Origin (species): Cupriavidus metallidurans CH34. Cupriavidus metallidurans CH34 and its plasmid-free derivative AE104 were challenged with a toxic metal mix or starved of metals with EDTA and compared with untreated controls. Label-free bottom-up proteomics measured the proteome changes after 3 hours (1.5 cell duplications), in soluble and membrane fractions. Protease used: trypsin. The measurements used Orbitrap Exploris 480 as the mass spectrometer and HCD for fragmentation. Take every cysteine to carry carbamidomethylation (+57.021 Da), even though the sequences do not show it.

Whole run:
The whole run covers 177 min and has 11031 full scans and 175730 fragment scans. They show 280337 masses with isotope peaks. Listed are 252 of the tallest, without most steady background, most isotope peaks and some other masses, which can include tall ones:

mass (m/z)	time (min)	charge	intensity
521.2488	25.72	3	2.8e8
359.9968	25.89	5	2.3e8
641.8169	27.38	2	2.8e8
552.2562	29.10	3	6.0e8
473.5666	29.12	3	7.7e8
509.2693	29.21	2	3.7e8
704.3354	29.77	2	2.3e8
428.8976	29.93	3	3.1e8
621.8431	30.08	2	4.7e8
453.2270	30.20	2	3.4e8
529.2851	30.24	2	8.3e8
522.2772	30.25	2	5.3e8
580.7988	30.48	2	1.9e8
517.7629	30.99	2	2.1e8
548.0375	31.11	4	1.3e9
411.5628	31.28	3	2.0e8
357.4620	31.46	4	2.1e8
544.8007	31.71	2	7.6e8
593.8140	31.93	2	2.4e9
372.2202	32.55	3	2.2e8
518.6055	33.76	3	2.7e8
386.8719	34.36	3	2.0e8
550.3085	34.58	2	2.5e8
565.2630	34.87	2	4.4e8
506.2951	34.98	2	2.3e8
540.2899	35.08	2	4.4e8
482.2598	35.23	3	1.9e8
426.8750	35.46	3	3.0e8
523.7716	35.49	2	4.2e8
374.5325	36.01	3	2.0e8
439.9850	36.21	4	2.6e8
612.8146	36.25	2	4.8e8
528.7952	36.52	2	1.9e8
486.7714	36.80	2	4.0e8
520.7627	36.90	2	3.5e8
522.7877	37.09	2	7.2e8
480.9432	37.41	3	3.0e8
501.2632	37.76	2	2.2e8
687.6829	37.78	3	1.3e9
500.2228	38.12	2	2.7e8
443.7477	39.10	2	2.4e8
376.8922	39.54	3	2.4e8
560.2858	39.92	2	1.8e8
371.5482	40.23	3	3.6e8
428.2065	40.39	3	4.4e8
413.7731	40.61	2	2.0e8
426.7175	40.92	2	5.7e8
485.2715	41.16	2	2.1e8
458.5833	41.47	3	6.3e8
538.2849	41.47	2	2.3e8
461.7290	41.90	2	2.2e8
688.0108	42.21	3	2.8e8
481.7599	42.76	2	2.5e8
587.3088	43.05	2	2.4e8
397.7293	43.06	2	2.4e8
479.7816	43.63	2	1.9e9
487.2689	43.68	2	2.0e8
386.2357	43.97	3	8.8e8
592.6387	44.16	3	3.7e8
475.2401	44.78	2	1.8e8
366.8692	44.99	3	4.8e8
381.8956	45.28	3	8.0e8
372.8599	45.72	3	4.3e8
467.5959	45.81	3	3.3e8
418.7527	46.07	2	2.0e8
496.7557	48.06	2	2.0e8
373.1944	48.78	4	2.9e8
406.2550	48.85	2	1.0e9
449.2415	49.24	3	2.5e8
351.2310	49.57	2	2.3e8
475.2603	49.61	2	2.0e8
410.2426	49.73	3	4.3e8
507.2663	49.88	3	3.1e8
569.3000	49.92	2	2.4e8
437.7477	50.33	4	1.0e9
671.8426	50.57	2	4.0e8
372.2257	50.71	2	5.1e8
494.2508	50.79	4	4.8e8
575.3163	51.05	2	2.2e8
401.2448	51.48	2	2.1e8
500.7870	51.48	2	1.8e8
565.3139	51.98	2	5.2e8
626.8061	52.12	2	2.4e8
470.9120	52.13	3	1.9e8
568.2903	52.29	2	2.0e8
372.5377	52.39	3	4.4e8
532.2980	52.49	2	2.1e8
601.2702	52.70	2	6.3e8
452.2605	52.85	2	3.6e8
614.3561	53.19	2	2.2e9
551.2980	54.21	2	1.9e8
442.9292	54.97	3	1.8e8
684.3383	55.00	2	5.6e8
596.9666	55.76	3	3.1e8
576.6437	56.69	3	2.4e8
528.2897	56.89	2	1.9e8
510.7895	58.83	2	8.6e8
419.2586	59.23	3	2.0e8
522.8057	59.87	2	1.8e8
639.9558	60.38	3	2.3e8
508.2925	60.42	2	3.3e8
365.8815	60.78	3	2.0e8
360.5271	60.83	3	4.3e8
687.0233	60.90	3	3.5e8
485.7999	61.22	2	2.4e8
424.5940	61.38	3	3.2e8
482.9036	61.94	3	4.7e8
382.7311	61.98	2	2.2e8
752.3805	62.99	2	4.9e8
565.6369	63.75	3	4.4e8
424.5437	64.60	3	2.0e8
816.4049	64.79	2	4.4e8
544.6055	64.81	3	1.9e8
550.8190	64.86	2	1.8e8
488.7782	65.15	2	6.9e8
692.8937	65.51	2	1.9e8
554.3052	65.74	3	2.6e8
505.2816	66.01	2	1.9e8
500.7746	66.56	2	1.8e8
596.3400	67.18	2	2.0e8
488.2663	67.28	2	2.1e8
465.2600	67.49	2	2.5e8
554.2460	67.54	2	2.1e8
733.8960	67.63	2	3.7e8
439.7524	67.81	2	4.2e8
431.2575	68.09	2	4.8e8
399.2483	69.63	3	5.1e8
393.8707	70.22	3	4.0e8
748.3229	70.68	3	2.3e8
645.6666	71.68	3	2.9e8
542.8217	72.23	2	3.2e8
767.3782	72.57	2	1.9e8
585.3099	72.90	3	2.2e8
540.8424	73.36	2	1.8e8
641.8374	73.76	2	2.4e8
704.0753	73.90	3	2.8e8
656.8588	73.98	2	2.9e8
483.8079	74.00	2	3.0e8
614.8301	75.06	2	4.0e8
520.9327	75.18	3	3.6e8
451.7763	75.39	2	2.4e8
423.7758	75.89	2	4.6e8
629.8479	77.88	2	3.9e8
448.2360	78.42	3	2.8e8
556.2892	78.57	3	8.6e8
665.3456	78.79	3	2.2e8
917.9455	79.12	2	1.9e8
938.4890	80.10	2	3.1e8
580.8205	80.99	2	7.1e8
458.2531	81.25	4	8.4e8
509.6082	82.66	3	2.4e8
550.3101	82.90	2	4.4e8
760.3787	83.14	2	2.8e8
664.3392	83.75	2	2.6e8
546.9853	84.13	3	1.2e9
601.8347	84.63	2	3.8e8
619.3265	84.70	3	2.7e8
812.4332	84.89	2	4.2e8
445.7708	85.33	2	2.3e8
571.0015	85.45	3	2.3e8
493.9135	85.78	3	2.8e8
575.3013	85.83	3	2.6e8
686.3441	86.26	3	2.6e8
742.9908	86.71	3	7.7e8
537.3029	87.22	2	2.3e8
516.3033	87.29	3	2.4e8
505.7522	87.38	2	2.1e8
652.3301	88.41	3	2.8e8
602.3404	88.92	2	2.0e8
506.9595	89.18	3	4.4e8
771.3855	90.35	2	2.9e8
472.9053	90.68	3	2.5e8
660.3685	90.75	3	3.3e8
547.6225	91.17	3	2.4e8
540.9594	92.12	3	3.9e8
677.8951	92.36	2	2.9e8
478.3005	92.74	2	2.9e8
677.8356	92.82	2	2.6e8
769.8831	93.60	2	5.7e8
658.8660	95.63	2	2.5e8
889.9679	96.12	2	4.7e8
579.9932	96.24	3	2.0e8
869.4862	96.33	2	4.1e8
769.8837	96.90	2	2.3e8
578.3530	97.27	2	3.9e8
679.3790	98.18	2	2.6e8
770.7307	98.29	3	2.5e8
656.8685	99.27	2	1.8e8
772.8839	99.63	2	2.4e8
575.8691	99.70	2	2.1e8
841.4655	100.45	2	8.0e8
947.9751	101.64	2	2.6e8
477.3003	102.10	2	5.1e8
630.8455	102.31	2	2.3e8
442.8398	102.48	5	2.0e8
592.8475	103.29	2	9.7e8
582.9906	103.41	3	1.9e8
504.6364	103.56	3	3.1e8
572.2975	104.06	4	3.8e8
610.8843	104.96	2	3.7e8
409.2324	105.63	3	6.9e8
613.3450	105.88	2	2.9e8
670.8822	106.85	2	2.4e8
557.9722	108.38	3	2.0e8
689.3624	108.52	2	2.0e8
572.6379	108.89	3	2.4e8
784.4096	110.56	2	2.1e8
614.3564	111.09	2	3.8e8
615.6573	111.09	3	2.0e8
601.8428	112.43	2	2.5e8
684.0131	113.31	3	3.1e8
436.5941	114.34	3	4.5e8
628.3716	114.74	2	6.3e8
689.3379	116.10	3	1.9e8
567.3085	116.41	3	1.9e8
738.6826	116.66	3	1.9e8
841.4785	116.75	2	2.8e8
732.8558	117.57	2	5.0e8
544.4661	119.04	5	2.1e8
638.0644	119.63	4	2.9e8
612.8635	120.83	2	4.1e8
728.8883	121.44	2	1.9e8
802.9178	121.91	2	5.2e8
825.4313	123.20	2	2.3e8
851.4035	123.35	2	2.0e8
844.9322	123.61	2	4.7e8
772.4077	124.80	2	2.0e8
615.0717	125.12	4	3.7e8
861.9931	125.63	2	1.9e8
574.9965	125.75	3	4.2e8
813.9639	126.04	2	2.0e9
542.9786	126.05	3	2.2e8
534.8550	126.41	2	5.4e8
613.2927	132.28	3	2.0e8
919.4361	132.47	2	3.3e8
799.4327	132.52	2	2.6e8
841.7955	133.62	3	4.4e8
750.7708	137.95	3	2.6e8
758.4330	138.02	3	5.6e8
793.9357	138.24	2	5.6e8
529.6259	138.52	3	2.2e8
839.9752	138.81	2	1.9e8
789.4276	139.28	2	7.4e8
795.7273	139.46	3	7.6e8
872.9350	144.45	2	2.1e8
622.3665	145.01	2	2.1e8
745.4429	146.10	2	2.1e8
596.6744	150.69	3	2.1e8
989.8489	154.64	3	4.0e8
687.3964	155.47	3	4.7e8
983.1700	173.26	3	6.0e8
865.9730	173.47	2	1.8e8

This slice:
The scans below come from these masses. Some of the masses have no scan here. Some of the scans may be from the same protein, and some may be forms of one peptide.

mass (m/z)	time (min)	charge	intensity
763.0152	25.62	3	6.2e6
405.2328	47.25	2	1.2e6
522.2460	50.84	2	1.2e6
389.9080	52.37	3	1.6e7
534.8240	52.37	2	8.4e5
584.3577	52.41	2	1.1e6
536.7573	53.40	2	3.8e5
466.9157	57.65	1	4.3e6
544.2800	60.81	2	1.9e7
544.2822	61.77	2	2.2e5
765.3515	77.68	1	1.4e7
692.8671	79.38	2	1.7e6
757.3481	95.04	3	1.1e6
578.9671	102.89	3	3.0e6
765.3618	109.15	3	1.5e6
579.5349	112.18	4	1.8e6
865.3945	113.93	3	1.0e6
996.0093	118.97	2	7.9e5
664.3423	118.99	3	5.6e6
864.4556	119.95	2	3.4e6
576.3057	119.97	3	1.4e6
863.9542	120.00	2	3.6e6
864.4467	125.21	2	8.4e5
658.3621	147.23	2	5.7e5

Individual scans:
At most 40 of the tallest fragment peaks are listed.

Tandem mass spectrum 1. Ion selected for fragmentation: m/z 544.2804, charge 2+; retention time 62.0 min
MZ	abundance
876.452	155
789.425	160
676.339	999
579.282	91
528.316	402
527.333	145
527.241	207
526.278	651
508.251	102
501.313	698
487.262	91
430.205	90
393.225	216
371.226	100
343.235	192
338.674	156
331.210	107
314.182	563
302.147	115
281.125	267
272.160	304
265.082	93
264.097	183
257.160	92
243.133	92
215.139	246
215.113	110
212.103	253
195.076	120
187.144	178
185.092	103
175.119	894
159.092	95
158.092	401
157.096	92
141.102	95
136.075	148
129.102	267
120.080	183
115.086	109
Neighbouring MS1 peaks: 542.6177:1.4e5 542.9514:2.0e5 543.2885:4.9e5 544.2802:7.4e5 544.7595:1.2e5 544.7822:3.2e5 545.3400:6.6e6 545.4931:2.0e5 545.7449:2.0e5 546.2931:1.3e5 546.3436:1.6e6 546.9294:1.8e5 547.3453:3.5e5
Leading candidate: NPSLPADAFR
Assignment confidence: 99%
Fragment annotation: y1 = 175.119, y3 = 393.225, y4 = 508.251, y5 = 579.282, y6 = 676.339, y6 2+ = 338.674, y7 = 789.425, y8 = 876.452, y9 2+ = 487.262, b2 = 212.103, y1-NH3 = 158.092, b2-NH3 = 195.076, b3-H2O = 281.125, int PS-CO = 157.096, int PS = 185.092, Imm-F = 120.080

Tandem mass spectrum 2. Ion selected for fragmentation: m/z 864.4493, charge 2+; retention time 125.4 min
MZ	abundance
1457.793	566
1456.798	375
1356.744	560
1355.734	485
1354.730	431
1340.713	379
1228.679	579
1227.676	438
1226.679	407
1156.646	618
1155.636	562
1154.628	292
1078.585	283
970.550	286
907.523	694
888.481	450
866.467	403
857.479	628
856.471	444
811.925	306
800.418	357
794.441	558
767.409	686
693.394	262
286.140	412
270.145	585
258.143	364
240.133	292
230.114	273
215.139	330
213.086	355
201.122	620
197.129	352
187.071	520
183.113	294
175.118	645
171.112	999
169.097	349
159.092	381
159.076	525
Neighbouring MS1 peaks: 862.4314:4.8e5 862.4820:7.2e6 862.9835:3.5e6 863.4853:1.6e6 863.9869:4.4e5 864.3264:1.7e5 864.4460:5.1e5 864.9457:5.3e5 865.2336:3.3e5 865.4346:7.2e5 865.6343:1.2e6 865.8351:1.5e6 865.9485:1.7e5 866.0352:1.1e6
Leading candidate: DAFGN(deam)TTILTFSAIQK
Assignment confidence: 70%
Alternatives: DAFGNTTILTFSAIQK picked at isotope +1 (10%)
Fragment annotation, taking the likeliest candidate: y6 = 693.394, y7 = 794.441, y8 = 907.523, b2 = 187.071, y2-NH3 = 258.143, a2 = 159.076

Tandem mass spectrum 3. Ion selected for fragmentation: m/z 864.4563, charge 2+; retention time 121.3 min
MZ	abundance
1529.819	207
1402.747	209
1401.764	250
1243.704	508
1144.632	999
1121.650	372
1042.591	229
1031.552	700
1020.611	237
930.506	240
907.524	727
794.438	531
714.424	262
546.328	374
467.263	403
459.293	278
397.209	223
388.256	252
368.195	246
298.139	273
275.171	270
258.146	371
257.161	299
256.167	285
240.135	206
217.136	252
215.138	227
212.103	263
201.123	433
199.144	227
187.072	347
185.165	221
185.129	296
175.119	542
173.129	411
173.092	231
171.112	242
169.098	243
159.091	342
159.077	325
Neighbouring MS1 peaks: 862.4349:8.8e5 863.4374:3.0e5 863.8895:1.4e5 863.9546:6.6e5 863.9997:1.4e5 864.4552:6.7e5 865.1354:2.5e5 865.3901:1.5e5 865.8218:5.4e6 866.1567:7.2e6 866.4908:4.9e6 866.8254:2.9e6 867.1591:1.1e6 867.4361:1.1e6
Leading candidate: DAFGNTTILTFSAIQK picked at isotope +1
Assignment confidence: 99%
Fragment annotation: y2 = 275.171, y3 = 388.256, y4 = 459.293, y5 = 546.328, y7 = 794.438, y8 = 907.524, y9 = 1020.611, y10 = 1121.650, b2 = 187.072, y2-H2O = 257.161, y2-NH3 = 258.146, a2 = 159.077

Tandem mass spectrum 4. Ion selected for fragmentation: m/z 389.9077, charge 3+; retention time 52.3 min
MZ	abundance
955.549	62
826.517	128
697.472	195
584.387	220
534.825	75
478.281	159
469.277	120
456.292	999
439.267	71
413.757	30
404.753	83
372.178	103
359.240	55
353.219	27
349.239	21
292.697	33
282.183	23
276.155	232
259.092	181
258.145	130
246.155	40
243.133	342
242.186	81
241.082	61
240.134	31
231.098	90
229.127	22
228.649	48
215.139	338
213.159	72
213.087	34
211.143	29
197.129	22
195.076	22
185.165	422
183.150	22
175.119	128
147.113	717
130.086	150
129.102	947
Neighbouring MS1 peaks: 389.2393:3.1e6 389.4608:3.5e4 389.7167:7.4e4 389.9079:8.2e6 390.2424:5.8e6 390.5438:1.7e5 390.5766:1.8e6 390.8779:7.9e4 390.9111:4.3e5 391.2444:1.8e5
Leading candidate: VIEELKPLAR
Assignment confidence: 99%
Fragment annotation: y1 = 175.119, y2 = 246.155, y3 = 359.240, y4 = 456.292, y4 2+ = 228.649, y5 = 584.387, y5 2+ = 292.697, y6 = 697.472, y6 2+ = 349.239, y7 = 826.517, y7 2+ = 413.757, y8 = 955.549, y8 2+ = 478.281, y9 2+ = 534.825, b2 = 213.159, y2-NH3 = 229.127, y4-NH3 = 439.267, y7-H2O 2+ = 404.753, y8-H2O 2+ = 469.277, a2 = 185.165, int PL-CO = 183.150, int PL = 211.143, int IE-CO = 215.139, int EE-CO = 231.098, int EE-H2O = 241.082, int LK = 242.186, int IE = 243.133, int EE = 259.092, int PLA = 282.183, int IEE = 372.178

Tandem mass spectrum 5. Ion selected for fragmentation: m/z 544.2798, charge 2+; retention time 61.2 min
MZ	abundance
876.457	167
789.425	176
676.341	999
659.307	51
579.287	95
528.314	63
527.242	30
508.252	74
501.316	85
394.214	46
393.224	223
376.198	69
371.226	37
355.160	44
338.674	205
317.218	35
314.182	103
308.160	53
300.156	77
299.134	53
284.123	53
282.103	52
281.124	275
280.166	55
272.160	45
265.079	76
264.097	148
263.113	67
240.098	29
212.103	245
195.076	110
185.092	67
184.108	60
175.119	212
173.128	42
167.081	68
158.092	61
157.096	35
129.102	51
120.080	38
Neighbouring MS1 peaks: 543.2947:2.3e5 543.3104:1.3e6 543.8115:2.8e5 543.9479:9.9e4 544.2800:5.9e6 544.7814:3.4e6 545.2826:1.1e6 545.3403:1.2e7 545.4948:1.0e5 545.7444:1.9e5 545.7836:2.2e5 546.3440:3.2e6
The same precursor as scan 1. Recurring here: that scan's y1, y3, y4, y5, y6, y6 2+, y7 and y8.
Leading candidate: NPSLPADAFR
Assignment confidence: 99%
Fragment annotation: y1 = 175.119, y3 = 393.224, y4 = 508.252, y5 = 579.287, y6 = 676.341, y6 2+ = 338.674, y7 = 789.425, y8 = 876.457, b2 = 212.103, b3 = 299.134, y1-NH3 = 158.092, y3-NH3 = 376.198, y6-NH3 = 659.307, b2-NH3 = 195.076, b3-H2O = 281.124, a2 = 184.108, int PS-CO = 157.096, int PS-H2O = 167.081, int PS = 185.092, int PAD = 284.123, int PADA = 355.160, Imm-F = 120.080

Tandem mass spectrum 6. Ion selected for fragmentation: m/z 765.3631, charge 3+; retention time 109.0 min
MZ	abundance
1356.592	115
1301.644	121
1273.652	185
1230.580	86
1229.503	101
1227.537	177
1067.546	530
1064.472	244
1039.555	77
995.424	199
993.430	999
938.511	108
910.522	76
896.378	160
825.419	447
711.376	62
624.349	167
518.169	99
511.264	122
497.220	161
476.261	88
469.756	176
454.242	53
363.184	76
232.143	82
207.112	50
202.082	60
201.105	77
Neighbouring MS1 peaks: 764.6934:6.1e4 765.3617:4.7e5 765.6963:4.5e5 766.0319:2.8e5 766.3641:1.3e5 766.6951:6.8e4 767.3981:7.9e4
Leading candidate: RAPEGLSNLEYAPMCEIMGR
Assignment confidence: 99%
Fragment annotation: y2 = 232.143, y3 = 363.184, y4 = 476.261, y7 = 896.378, y8 = 993.430, y8 2+ = 497.220, y9 = 1064.472, y10 = 1227.537, y11 = 1356.592, b4 = 454.242, b5 = 511.264, b6 = 624.349, b7 = 711.376, b8 = 825.419, b9 = 938.511, b9 2+ = 469.756, b10 = 1067.546, b12 = 1301.644, a10 = 1039.555, a12 = 1273.652, int SN = 202.082

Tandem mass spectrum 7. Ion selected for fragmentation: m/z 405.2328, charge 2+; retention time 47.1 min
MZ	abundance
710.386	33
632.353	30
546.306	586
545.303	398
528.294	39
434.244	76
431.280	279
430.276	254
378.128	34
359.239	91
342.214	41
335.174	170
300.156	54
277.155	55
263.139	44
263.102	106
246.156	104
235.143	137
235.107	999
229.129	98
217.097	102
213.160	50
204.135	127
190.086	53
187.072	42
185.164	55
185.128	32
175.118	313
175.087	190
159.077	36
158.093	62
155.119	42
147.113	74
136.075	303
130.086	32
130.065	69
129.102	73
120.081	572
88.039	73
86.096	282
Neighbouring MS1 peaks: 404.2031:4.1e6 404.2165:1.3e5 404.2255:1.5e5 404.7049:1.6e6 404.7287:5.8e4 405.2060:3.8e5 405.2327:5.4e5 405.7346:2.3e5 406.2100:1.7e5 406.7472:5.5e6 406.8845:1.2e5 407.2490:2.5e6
Leading candidate: VYIVMGK
Assignment confidence: 99%
Fragment annotation: y1 = 147.113, y2 = 204.135, y3 = 335.174, y4 = 434.244, y6 = 710.386, b2 = 263.139, y1-H2O = 129.102, y1-NH3 = 130.086, a2 = 235.143, Imm-L/I = 86.096, Imm-Y = 136.075

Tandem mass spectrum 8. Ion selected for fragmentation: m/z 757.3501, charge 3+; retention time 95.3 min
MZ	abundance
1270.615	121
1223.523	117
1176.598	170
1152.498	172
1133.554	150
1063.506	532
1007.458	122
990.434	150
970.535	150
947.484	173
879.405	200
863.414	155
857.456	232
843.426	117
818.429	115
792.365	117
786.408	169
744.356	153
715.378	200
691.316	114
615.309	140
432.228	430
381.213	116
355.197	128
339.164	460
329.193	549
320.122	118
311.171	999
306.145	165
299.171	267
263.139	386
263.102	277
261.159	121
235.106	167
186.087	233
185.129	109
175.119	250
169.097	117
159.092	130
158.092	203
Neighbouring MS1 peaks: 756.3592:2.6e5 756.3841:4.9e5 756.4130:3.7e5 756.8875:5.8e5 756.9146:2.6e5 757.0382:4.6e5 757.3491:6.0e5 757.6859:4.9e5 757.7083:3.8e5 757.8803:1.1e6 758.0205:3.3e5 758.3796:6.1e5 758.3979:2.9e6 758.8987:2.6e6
Leading candidate: SAFLMTEPAVASSDATNIECR
Assignment confidence: 90%
Fragment annotation: y1 = 175.119, y5 = 691.316, y6 = 792.365, y7 = 863.414, y10 = 1152.498, y11 = 1223.523, b3 = 306.145, y1-NH3 = 158.092
Probable second peptide in the scan: NALLIECGQHWETSAVDVAR (3+, m/z 757.04): b2 = 186.087, b3 = 299.171, y9 = 947.484, y10 = 1133.554, y11 = 1270.615

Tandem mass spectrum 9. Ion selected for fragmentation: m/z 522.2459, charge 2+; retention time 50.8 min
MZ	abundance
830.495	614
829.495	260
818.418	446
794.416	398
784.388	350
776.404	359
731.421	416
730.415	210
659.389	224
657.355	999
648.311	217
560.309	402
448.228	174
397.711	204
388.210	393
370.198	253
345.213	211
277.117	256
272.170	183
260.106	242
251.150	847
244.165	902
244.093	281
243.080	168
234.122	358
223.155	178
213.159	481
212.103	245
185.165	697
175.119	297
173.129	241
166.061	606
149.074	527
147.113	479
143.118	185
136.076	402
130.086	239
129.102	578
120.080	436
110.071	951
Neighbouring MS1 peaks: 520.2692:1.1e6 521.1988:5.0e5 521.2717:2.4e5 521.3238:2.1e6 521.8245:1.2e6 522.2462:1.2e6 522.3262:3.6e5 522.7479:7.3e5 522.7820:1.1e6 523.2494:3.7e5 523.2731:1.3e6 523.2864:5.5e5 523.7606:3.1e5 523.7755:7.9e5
Leading candidate: MQFEYTPK
Assignment confidence: 99%
Fragment annotation: y1 = 147.113, y2 = 244.165, y3 = 345.213, y6 = 784.388, b2 = 260.106, y1-H2O = 129.102, y1-NH3 = 130.086, b2-NH3 = 243.080, Imm-F = 120.080, Imm-Y = 136.076

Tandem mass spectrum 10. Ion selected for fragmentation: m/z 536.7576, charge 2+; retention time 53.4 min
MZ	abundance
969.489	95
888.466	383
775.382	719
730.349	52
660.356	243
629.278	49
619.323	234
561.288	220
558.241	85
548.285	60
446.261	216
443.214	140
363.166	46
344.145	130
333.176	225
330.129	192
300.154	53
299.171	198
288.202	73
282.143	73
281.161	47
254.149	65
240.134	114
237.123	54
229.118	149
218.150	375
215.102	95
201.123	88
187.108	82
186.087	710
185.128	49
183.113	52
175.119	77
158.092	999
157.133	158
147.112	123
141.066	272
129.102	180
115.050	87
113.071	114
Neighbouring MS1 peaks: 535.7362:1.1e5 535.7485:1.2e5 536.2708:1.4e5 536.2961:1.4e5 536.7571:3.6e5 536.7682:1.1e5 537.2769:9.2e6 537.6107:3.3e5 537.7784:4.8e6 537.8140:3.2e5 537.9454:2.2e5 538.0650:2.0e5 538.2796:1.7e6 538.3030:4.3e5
Leading candidate: GGN(-nh3)LEAMELR
Assignment confidence: 70%
Fragment annotation: y1 = 175.119, y2 = 288.202, y4 = 548.285, y5 = 619.323, b2 = 115.050, y1-NH3 = 158.092, y6-H2O = 730.349

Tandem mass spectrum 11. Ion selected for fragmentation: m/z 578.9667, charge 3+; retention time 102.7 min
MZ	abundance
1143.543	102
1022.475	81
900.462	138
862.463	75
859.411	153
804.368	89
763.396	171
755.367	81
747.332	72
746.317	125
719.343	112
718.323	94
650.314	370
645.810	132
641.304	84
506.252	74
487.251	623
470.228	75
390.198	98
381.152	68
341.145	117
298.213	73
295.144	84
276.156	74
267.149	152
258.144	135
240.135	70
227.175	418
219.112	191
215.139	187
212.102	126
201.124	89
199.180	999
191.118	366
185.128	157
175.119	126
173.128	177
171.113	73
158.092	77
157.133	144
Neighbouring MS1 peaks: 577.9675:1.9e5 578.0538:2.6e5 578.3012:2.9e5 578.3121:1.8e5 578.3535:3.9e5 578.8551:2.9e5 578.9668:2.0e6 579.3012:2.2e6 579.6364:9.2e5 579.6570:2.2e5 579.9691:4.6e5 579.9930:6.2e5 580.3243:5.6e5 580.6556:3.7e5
Leading candidate: LLAFFDQHIYPNEK
Assignment confidence: 99%
Fragment annotation: y2 = 276.156, y3 = 390.198, y4 = 487.251, y5 = 650.314, y6 = 763.396, y7 = 900.462, y9 = 1143.543, y10 2+ = 645.810, y11 2+ = 719.343, b2 = 227.175, b3 = 298.213, y2-H2O = 258.144, y4-NH3 = 470.228, y8-NH3 2+ = 506.252, a2 = 199.180, int LA-CO = 157.133, int LA = 185.128, int AF-CO = 191.118, int PN = 212.102, int AF = 219.112, int FF-CO = 267.149, int FF = 295.144, int PNE = 341.145, int DQH = 381.152

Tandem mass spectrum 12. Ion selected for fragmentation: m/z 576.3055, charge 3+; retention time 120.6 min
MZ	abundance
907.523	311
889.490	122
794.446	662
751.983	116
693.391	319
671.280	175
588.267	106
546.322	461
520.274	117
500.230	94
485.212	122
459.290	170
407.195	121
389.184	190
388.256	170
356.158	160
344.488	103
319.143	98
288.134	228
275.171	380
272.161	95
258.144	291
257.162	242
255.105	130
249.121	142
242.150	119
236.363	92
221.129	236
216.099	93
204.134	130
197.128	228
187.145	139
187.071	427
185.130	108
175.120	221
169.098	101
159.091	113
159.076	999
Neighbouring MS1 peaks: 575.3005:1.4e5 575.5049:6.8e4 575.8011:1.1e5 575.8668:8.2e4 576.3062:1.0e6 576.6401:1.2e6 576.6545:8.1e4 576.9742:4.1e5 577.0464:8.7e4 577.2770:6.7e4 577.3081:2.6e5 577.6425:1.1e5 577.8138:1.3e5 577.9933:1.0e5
Leading candidate: DAFGNTTILTFSAIQK
Assignment confidence: 99%
Fragment annotation: y2 = 275.171, y3 = 388.256, y4 = 459.290, y5 = 546.322, y6 = 693.391, y7 = 794.446, y8 = 907.523, b2 = 187.071, y2-H2O = 257.162, y2-NH3 = 258.144, a2 = 159.076, int AI = 185.130, int NT = 216.099, int TF-CO = 221.129, int IQ = 242.150, int TF = 249.121, int SAI = 272.161

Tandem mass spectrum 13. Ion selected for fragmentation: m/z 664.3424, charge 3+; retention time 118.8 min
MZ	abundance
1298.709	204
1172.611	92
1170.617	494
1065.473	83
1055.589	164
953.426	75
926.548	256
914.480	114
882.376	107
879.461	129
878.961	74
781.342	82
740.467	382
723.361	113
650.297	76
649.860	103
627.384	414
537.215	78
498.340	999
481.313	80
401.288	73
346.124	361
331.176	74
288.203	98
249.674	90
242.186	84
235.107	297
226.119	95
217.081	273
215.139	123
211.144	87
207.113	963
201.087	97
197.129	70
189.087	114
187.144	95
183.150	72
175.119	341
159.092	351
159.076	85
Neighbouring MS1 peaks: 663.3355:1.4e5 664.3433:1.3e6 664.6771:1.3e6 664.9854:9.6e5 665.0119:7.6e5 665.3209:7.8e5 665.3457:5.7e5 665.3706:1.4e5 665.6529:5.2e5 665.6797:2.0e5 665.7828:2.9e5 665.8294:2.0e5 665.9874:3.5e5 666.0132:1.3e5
Leading candidate: YASEELKDEWLEPLLR
Assignment confidence: 99%
Fragment annotation: y1 = 175.119, y2 = 288.203, y3 = 401.288, y4 = 498.340, y4 2+ = 249.674, y5 = 627.384, y6 = 740.467, y7 = 926.548, y8 = 1055.589, y9 = 1170.617, y10 = 1298.709, y10 2+ = 649.860, y14 2+ = 878.961, y15 2+ = 914.480, b2 = 235.107, b9 = 1065.473, y4-NH3 = 481.313, a2 = 207.113, int AS = 159.076, int PL-CO = 183.150, int SE-CO = 189.087, int PL = 211.144, int SE = 217.081, int LK = 242.186, int SEE = 346.124, Imm-W = 159.092, y14 2+ 13C = 879.461

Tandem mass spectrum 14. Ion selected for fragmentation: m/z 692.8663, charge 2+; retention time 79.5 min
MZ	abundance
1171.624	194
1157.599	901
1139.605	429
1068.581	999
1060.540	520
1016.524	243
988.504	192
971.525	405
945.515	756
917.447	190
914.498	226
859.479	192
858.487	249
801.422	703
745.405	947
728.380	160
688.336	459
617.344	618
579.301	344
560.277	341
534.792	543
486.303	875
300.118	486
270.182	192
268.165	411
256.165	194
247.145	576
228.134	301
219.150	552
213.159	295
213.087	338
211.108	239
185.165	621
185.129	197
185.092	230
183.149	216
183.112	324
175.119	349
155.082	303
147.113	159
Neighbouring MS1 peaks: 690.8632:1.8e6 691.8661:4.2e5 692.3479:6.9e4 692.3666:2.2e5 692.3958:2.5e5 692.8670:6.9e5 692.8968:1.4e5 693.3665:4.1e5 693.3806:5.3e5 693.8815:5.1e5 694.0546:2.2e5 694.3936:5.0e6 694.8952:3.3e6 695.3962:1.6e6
Leading candidate: LNPDSIQMPITR
Assignment confidence: 99%
Fragment annotation: y1 = 175.119, y4 = 486.303, y5 = 617.344, y6 = 745.405, y7 = 858.487, y8 = 945.515, y9 = 1060.540, y10 = 1157.599, y10 2+ = 579.301, b2 = 228.134, y6-NH3 = 728.380, b2-NH3 = 211.108, int PD-CO = 185.092, int PD = 213.087, int PDS = 300.118
Probable second peptide in the scan: FVAPGILQAGEQR (2+, m/z 693.38): b2 = 247.145, y5 = 560.277, y6 = 688.336, y7 = 801.422, y8 = 914.498, y9 = 971.525, y10 = 1068.581

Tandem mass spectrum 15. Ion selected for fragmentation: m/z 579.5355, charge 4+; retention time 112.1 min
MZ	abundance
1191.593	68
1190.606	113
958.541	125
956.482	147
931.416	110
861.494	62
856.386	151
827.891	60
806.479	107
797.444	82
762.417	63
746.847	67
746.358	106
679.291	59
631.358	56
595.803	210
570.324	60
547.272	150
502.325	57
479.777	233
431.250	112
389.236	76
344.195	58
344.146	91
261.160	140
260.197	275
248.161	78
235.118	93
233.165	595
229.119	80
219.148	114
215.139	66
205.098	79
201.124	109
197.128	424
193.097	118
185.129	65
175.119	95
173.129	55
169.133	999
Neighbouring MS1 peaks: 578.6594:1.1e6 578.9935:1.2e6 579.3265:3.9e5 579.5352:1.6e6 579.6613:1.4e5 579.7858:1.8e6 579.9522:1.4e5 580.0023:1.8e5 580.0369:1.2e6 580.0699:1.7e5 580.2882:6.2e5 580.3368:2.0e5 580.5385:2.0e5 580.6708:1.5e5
Leading candidate: FLPVFGYDDAPHGHMEIELK
Assignment confidence: 99%
Fragment annotation: y2 = 260.197, y3 = 389.236, y4 = 502.325, y5 = 631.358, y6 = 762.417, y8 = 956.482, y9 2+ = 547.272, y10 = 1190.606, y10 2+ = 595.803, y13 2+ = 746.358, y14 2+ = 827.891, y15 2+ = 856.386, b2 = 261.160, a2 = 233.165, int PVF = 344.195

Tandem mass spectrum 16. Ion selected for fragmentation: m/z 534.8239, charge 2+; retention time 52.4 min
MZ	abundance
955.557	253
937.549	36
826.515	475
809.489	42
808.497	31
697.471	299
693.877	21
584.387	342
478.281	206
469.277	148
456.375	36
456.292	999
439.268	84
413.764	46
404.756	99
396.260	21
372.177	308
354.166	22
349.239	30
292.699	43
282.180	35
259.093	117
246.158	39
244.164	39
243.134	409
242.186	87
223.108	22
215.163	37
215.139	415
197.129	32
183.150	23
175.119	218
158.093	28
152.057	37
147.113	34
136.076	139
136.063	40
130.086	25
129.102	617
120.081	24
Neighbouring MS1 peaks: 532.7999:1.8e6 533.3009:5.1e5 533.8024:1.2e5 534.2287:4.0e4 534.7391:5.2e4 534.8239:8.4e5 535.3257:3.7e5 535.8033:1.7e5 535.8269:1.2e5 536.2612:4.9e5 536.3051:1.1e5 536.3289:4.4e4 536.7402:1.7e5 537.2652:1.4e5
Compared with scan 4, the neutral mass is about 99.07 Da lighter. The two peak together, so the shorter may have broken off the longer in the ion source. The peaks in common include scan 4's y5, y5 2+, y6, y6 2+, y7, y7 2+, y8 and y8 2+.
Leading candidate: IEELKPLAR
Assignment confidence: 99%
Fragment annotation: y1 = 175.119, y2 = 246.158, y4 = 456.292, y5 = 584.387, y5 2+ = 292.699, y6 = 697.471, y6 2+ = 349.239, y7 = 826.515, y7 2+ = 413.764, y8 = 955.557, y8 2+ = 478.281, b2 = 243.134, b3 = 372.177, y1-NH3 = 158.093, y4-NH3 = 439.268, y7-H2O = 808.497, y7-NH3 = 809.489, y7-H2O 2+ = 404.756, y8-H2O = 937.549, y8-H2O 2+ = 469.277, b3-H2O = 354.166, a2 = 215.139, int LK = 242.186, int EE = 259.093, int PLA = 282.180

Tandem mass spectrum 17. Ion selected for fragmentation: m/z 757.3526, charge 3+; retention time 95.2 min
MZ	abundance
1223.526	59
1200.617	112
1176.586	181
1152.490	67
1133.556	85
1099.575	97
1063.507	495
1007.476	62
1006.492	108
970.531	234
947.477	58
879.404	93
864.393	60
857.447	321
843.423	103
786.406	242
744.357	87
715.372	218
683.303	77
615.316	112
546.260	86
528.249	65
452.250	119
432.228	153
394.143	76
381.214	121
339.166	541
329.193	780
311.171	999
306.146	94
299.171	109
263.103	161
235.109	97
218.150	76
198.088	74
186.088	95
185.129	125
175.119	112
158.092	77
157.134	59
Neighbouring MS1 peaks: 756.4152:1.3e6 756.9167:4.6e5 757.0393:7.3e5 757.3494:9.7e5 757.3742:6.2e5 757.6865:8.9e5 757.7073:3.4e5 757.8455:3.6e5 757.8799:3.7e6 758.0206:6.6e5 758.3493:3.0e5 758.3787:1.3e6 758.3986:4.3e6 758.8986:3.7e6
The same precursor as scan 8 and at about the same time. Recurring here: that scan's b3, y1, y10 and y11.
Leading candidate: SAFLMTEPAVASSDATNIECR
Assignment confidence: 60%
Fragment annotation: y1 = 175.119, y10 = 1152.490, y11 = 1223.526, b3 = 306.146, y1-NH3 = 158.092

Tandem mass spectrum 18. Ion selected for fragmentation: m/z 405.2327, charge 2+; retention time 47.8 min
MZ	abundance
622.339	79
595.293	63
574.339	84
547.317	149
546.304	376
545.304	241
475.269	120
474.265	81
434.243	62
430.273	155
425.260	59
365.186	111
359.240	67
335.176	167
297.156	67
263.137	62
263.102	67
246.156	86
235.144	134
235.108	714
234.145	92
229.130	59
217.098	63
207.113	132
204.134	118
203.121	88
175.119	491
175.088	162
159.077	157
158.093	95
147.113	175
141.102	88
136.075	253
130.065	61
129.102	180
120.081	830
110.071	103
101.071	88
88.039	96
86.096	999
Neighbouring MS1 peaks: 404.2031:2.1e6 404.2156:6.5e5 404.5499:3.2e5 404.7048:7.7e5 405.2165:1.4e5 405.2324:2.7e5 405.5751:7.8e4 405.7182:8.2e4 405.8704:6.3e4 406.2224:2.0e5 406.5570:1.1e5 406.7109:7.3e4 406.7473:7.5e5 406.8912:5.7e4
The same precursor as scan 7. The peaks in common include that scan's b2, y1, y2, y3 and y4.
Leading candidate: VYIVMGK
Assignment confidence: 99%
Fragment annotation: y1 = 147.113, y2 = 204.134, y3 = 335.176, y4 = 434.243, y5 = 547.317, b2 = 263.137, y1-H2O = 129.102, a2 = 235.144, Imm-L/I = 86.096, Imm-Y = 136.075

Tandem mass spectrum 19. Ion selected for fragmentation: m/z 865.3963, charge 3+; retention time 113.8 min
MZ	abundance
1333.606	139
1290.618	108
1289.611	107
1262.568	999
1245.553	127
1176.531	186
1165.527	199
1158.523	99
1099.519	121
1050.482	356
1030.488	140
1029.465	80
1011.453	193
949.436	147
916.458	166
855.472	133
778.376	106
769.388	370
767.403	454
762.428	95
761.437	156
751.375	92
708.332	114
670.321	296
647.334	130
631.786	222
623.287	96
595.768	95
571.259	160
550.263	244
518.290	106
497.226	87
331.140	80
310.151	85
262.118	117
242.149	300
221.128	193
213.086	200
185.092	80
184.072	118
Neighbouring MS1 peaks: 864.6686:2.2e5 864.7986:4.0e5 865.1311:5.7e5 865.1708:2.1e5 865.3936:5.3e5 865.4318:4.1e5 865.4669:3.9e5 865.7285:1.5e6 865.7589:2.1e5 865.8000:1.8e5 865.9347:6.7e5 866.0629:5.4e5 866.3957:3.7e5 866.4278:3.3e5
Leading candidate: VPWSAEVFNCAAPDTGNMETLER
Assignment confidence: 99%
Fragment annotation: y4 = 518.290, y5 = 647.334, y6 = 778.376, y8 = 949.436, y9 = 1050.482, y10 = 1165.527, y11 = 1262.568, y11 2+ = 631.786, y12 = 1333.606, b6 = 670.321, b7 = 769.388, b8 = 916.458, b9 = 1030.488, y11-NH3 = 1245.553, b7-H2O = 751.375, int PD-CO = 185.092, int PD = 213.086, int FN = 262.118

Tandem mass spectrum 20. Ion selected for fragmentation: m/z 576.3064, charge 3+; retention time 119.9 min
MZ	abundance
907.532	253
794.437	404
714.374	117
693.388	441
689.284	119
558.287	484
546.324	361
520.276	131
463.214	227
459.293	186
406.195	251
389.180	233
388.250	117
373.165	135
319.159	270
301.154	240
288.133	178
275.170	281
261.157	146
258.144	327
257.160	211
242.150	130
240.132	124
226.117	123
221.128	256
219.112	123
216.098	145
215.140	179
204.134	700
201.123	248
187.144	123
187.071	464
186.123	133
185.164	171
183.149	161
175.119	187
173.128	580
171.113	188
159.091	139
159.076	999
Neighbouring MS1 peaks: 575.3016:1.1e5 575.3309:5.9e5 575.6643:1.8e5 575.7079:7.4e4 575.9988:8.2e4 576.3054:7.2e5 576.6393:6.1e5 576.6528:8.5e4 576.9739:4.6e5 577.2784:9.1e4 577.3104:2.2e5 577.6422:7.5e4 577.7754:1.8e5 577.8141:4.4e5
The same precursor as scan 12. Recurring here: scan 12's b2, y2, y3, y4, y5, y6, y7 and y8.
Leading candidate: DAFGNTTILTFSAIQK
Assignment confidence: 99%
Fragment annotation: y2 = 275.170, y3 = 388.250, y4 = 459.293, y5 = 546.324, y6 = 693.388, y7 = 794.437, y8 = 907.532, b2 = 187.071, y2-H2O = 257.160, y2-NH3 = 258.144, b7-H2O = 689.284, a2 = 159.076

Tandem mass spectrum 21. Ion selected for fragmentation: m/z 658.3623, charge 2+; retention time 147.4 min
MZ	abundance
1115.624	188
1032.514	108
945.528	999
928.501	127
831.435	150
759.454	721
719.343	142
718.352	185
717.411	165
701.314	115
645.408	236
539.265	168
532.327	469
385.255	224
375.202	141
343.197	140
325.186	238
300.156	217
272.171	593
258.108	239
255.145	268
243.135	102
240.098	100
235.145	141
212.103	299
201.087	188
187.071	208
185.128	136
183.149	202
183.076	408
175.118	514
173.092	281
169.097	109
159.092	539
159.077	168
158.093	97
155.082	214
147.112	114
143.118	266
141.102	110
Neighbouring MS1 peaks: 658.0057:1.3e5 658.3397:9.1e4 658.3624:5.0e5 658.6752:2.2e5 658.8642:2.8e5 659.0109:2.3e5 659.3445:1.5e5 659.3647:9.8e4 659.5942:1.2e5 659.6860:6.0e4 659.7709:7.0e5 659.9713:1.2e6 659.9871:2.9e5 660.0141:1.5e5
Leading candidate: EAGLWNLFLPR
Assignment confidence: 99%
Fragment annotation: y1 = 175.118, y2 = 272.171, y3 = 385.255, y4 = 532.327, y5 = 645.408, y6 = 759.454, y7 = 945.528, y9 = 1115.624, b2 = 201.087, b3 = 258.108, y1-NH3 = 158.093, y2-NH3 = 255.145, y7-NH3 = 928.501, b2-H2O = 183.076, b3-H2O = 240.098, b5-H2O = 539.265, a2 = 173.092, int NLF = 375.202, Imm-W = 159.092

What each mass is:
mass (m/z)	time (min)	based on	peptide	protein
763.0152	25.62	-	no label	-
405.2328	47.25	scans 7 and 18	VYIVMGK	Acyl-CoA dehydrogenase (ACAD) (Q1LPS2)
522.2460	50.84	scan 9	MQFEYTPK	Acyl-CoA dehydrogenase (ACAD) (Q1LPS2)
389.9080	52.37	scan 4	VIEELKPLAR	Acyl-CoA dehydrogenase (ACAD) (Q1LPS2)
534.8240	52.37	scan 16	IEELKPLAR	Acyl-CoA dehydrogenase (ACAD) (Q1LPS2)
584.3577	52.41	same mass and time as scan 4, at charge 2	VIEELKPLAR	Acyl-CoA dehydrogenase (ACAD) (Q1LPS2)
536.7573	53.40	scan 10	GGN(-nh3)LEAMELR (uncertain)	lolA, if the peptide is right
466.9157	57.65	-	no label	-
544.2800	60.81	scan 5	NPSLPADAFR	lolA
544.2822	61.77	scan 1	NPSLPADAFR	lolA
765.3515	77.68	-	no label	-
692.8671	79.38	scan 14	LNPDSIQMPITR	Acyl-CoA dehydrogenase (ACAD) (Q1LPS2)
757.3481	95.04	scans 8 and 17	SAFLMTEPAVASSDATNIECR	Acyl-CoA dehydrogenase (ACAD) (Q1LPS2)
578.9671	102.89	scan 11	LLAFFDQHIYPNEK	Acyl-CoA dehydrogenase (ACAD) (Q1LPS2)
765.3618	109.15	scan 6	RAPEGLSNLEYAPMCEIMGR	Acyl-CoA dehydrogenase (ACAD) (Q1LPS2)
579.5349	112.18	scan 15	FLPVFGYDDAPHGHMEIELK	Acyl-CoA dehydrogenase (ACAD) (Q1LPS2)
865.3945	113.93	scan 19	VPWSAEVFNCAAPDTGNMETLER	Acyl-CoA dehydrogenase (ACAD) (Q1LPS2)
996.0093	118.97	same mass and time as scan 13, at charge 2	YASEELKDEWLEPLLR	Acyl-CoA dehydrogenase (ACAD) (Q1LPS2)
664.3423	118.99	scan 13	YASEELKDEWLEPLLR	Acyl-CoA dehydrogenase (ACAD) (Q1LPS2)
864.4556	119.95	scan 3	DAFGNTTILTFSAIQK picked at isotope +1	lolA
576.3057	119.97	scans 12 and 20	DAFGNTTILTFSAIQK	lolA
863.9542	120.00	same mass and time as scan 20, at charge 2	DAFGNTTILTFSAIQK	lolA
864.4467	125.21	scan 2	DAFGN(deam)TTILTFSAIQK (uncertain)	lolA, if the peptide is right
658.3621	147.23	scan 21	EAGLWNLFLPR	Acyl-CoA dehydrogenase (ACAD) (Q1LPS2)

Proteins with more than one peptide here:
- Scans 1, 3, 5, 12 and 20: 2 peptides of Outer-membrane lipoprotein carrier protein (lolA, Q1LQK4). These scans cover residues 177-202 of its 214 residues. Scans 2 and 10 may belong here too.
- Scans 4, 6, 7, 8, 9, 11, 13, 14, 15, 16, 18, 19 and 21: 12 peptides of Acyl-CoA dehydrogenase (ACAD) (Rmet_0968, Q1LPS2). These scans cover residues 1-8, 16-29, 50-70, 73-131, 136-156, 183-189, 217-236 and 407-418 of its 420 residues. Scan 17 may belong here too.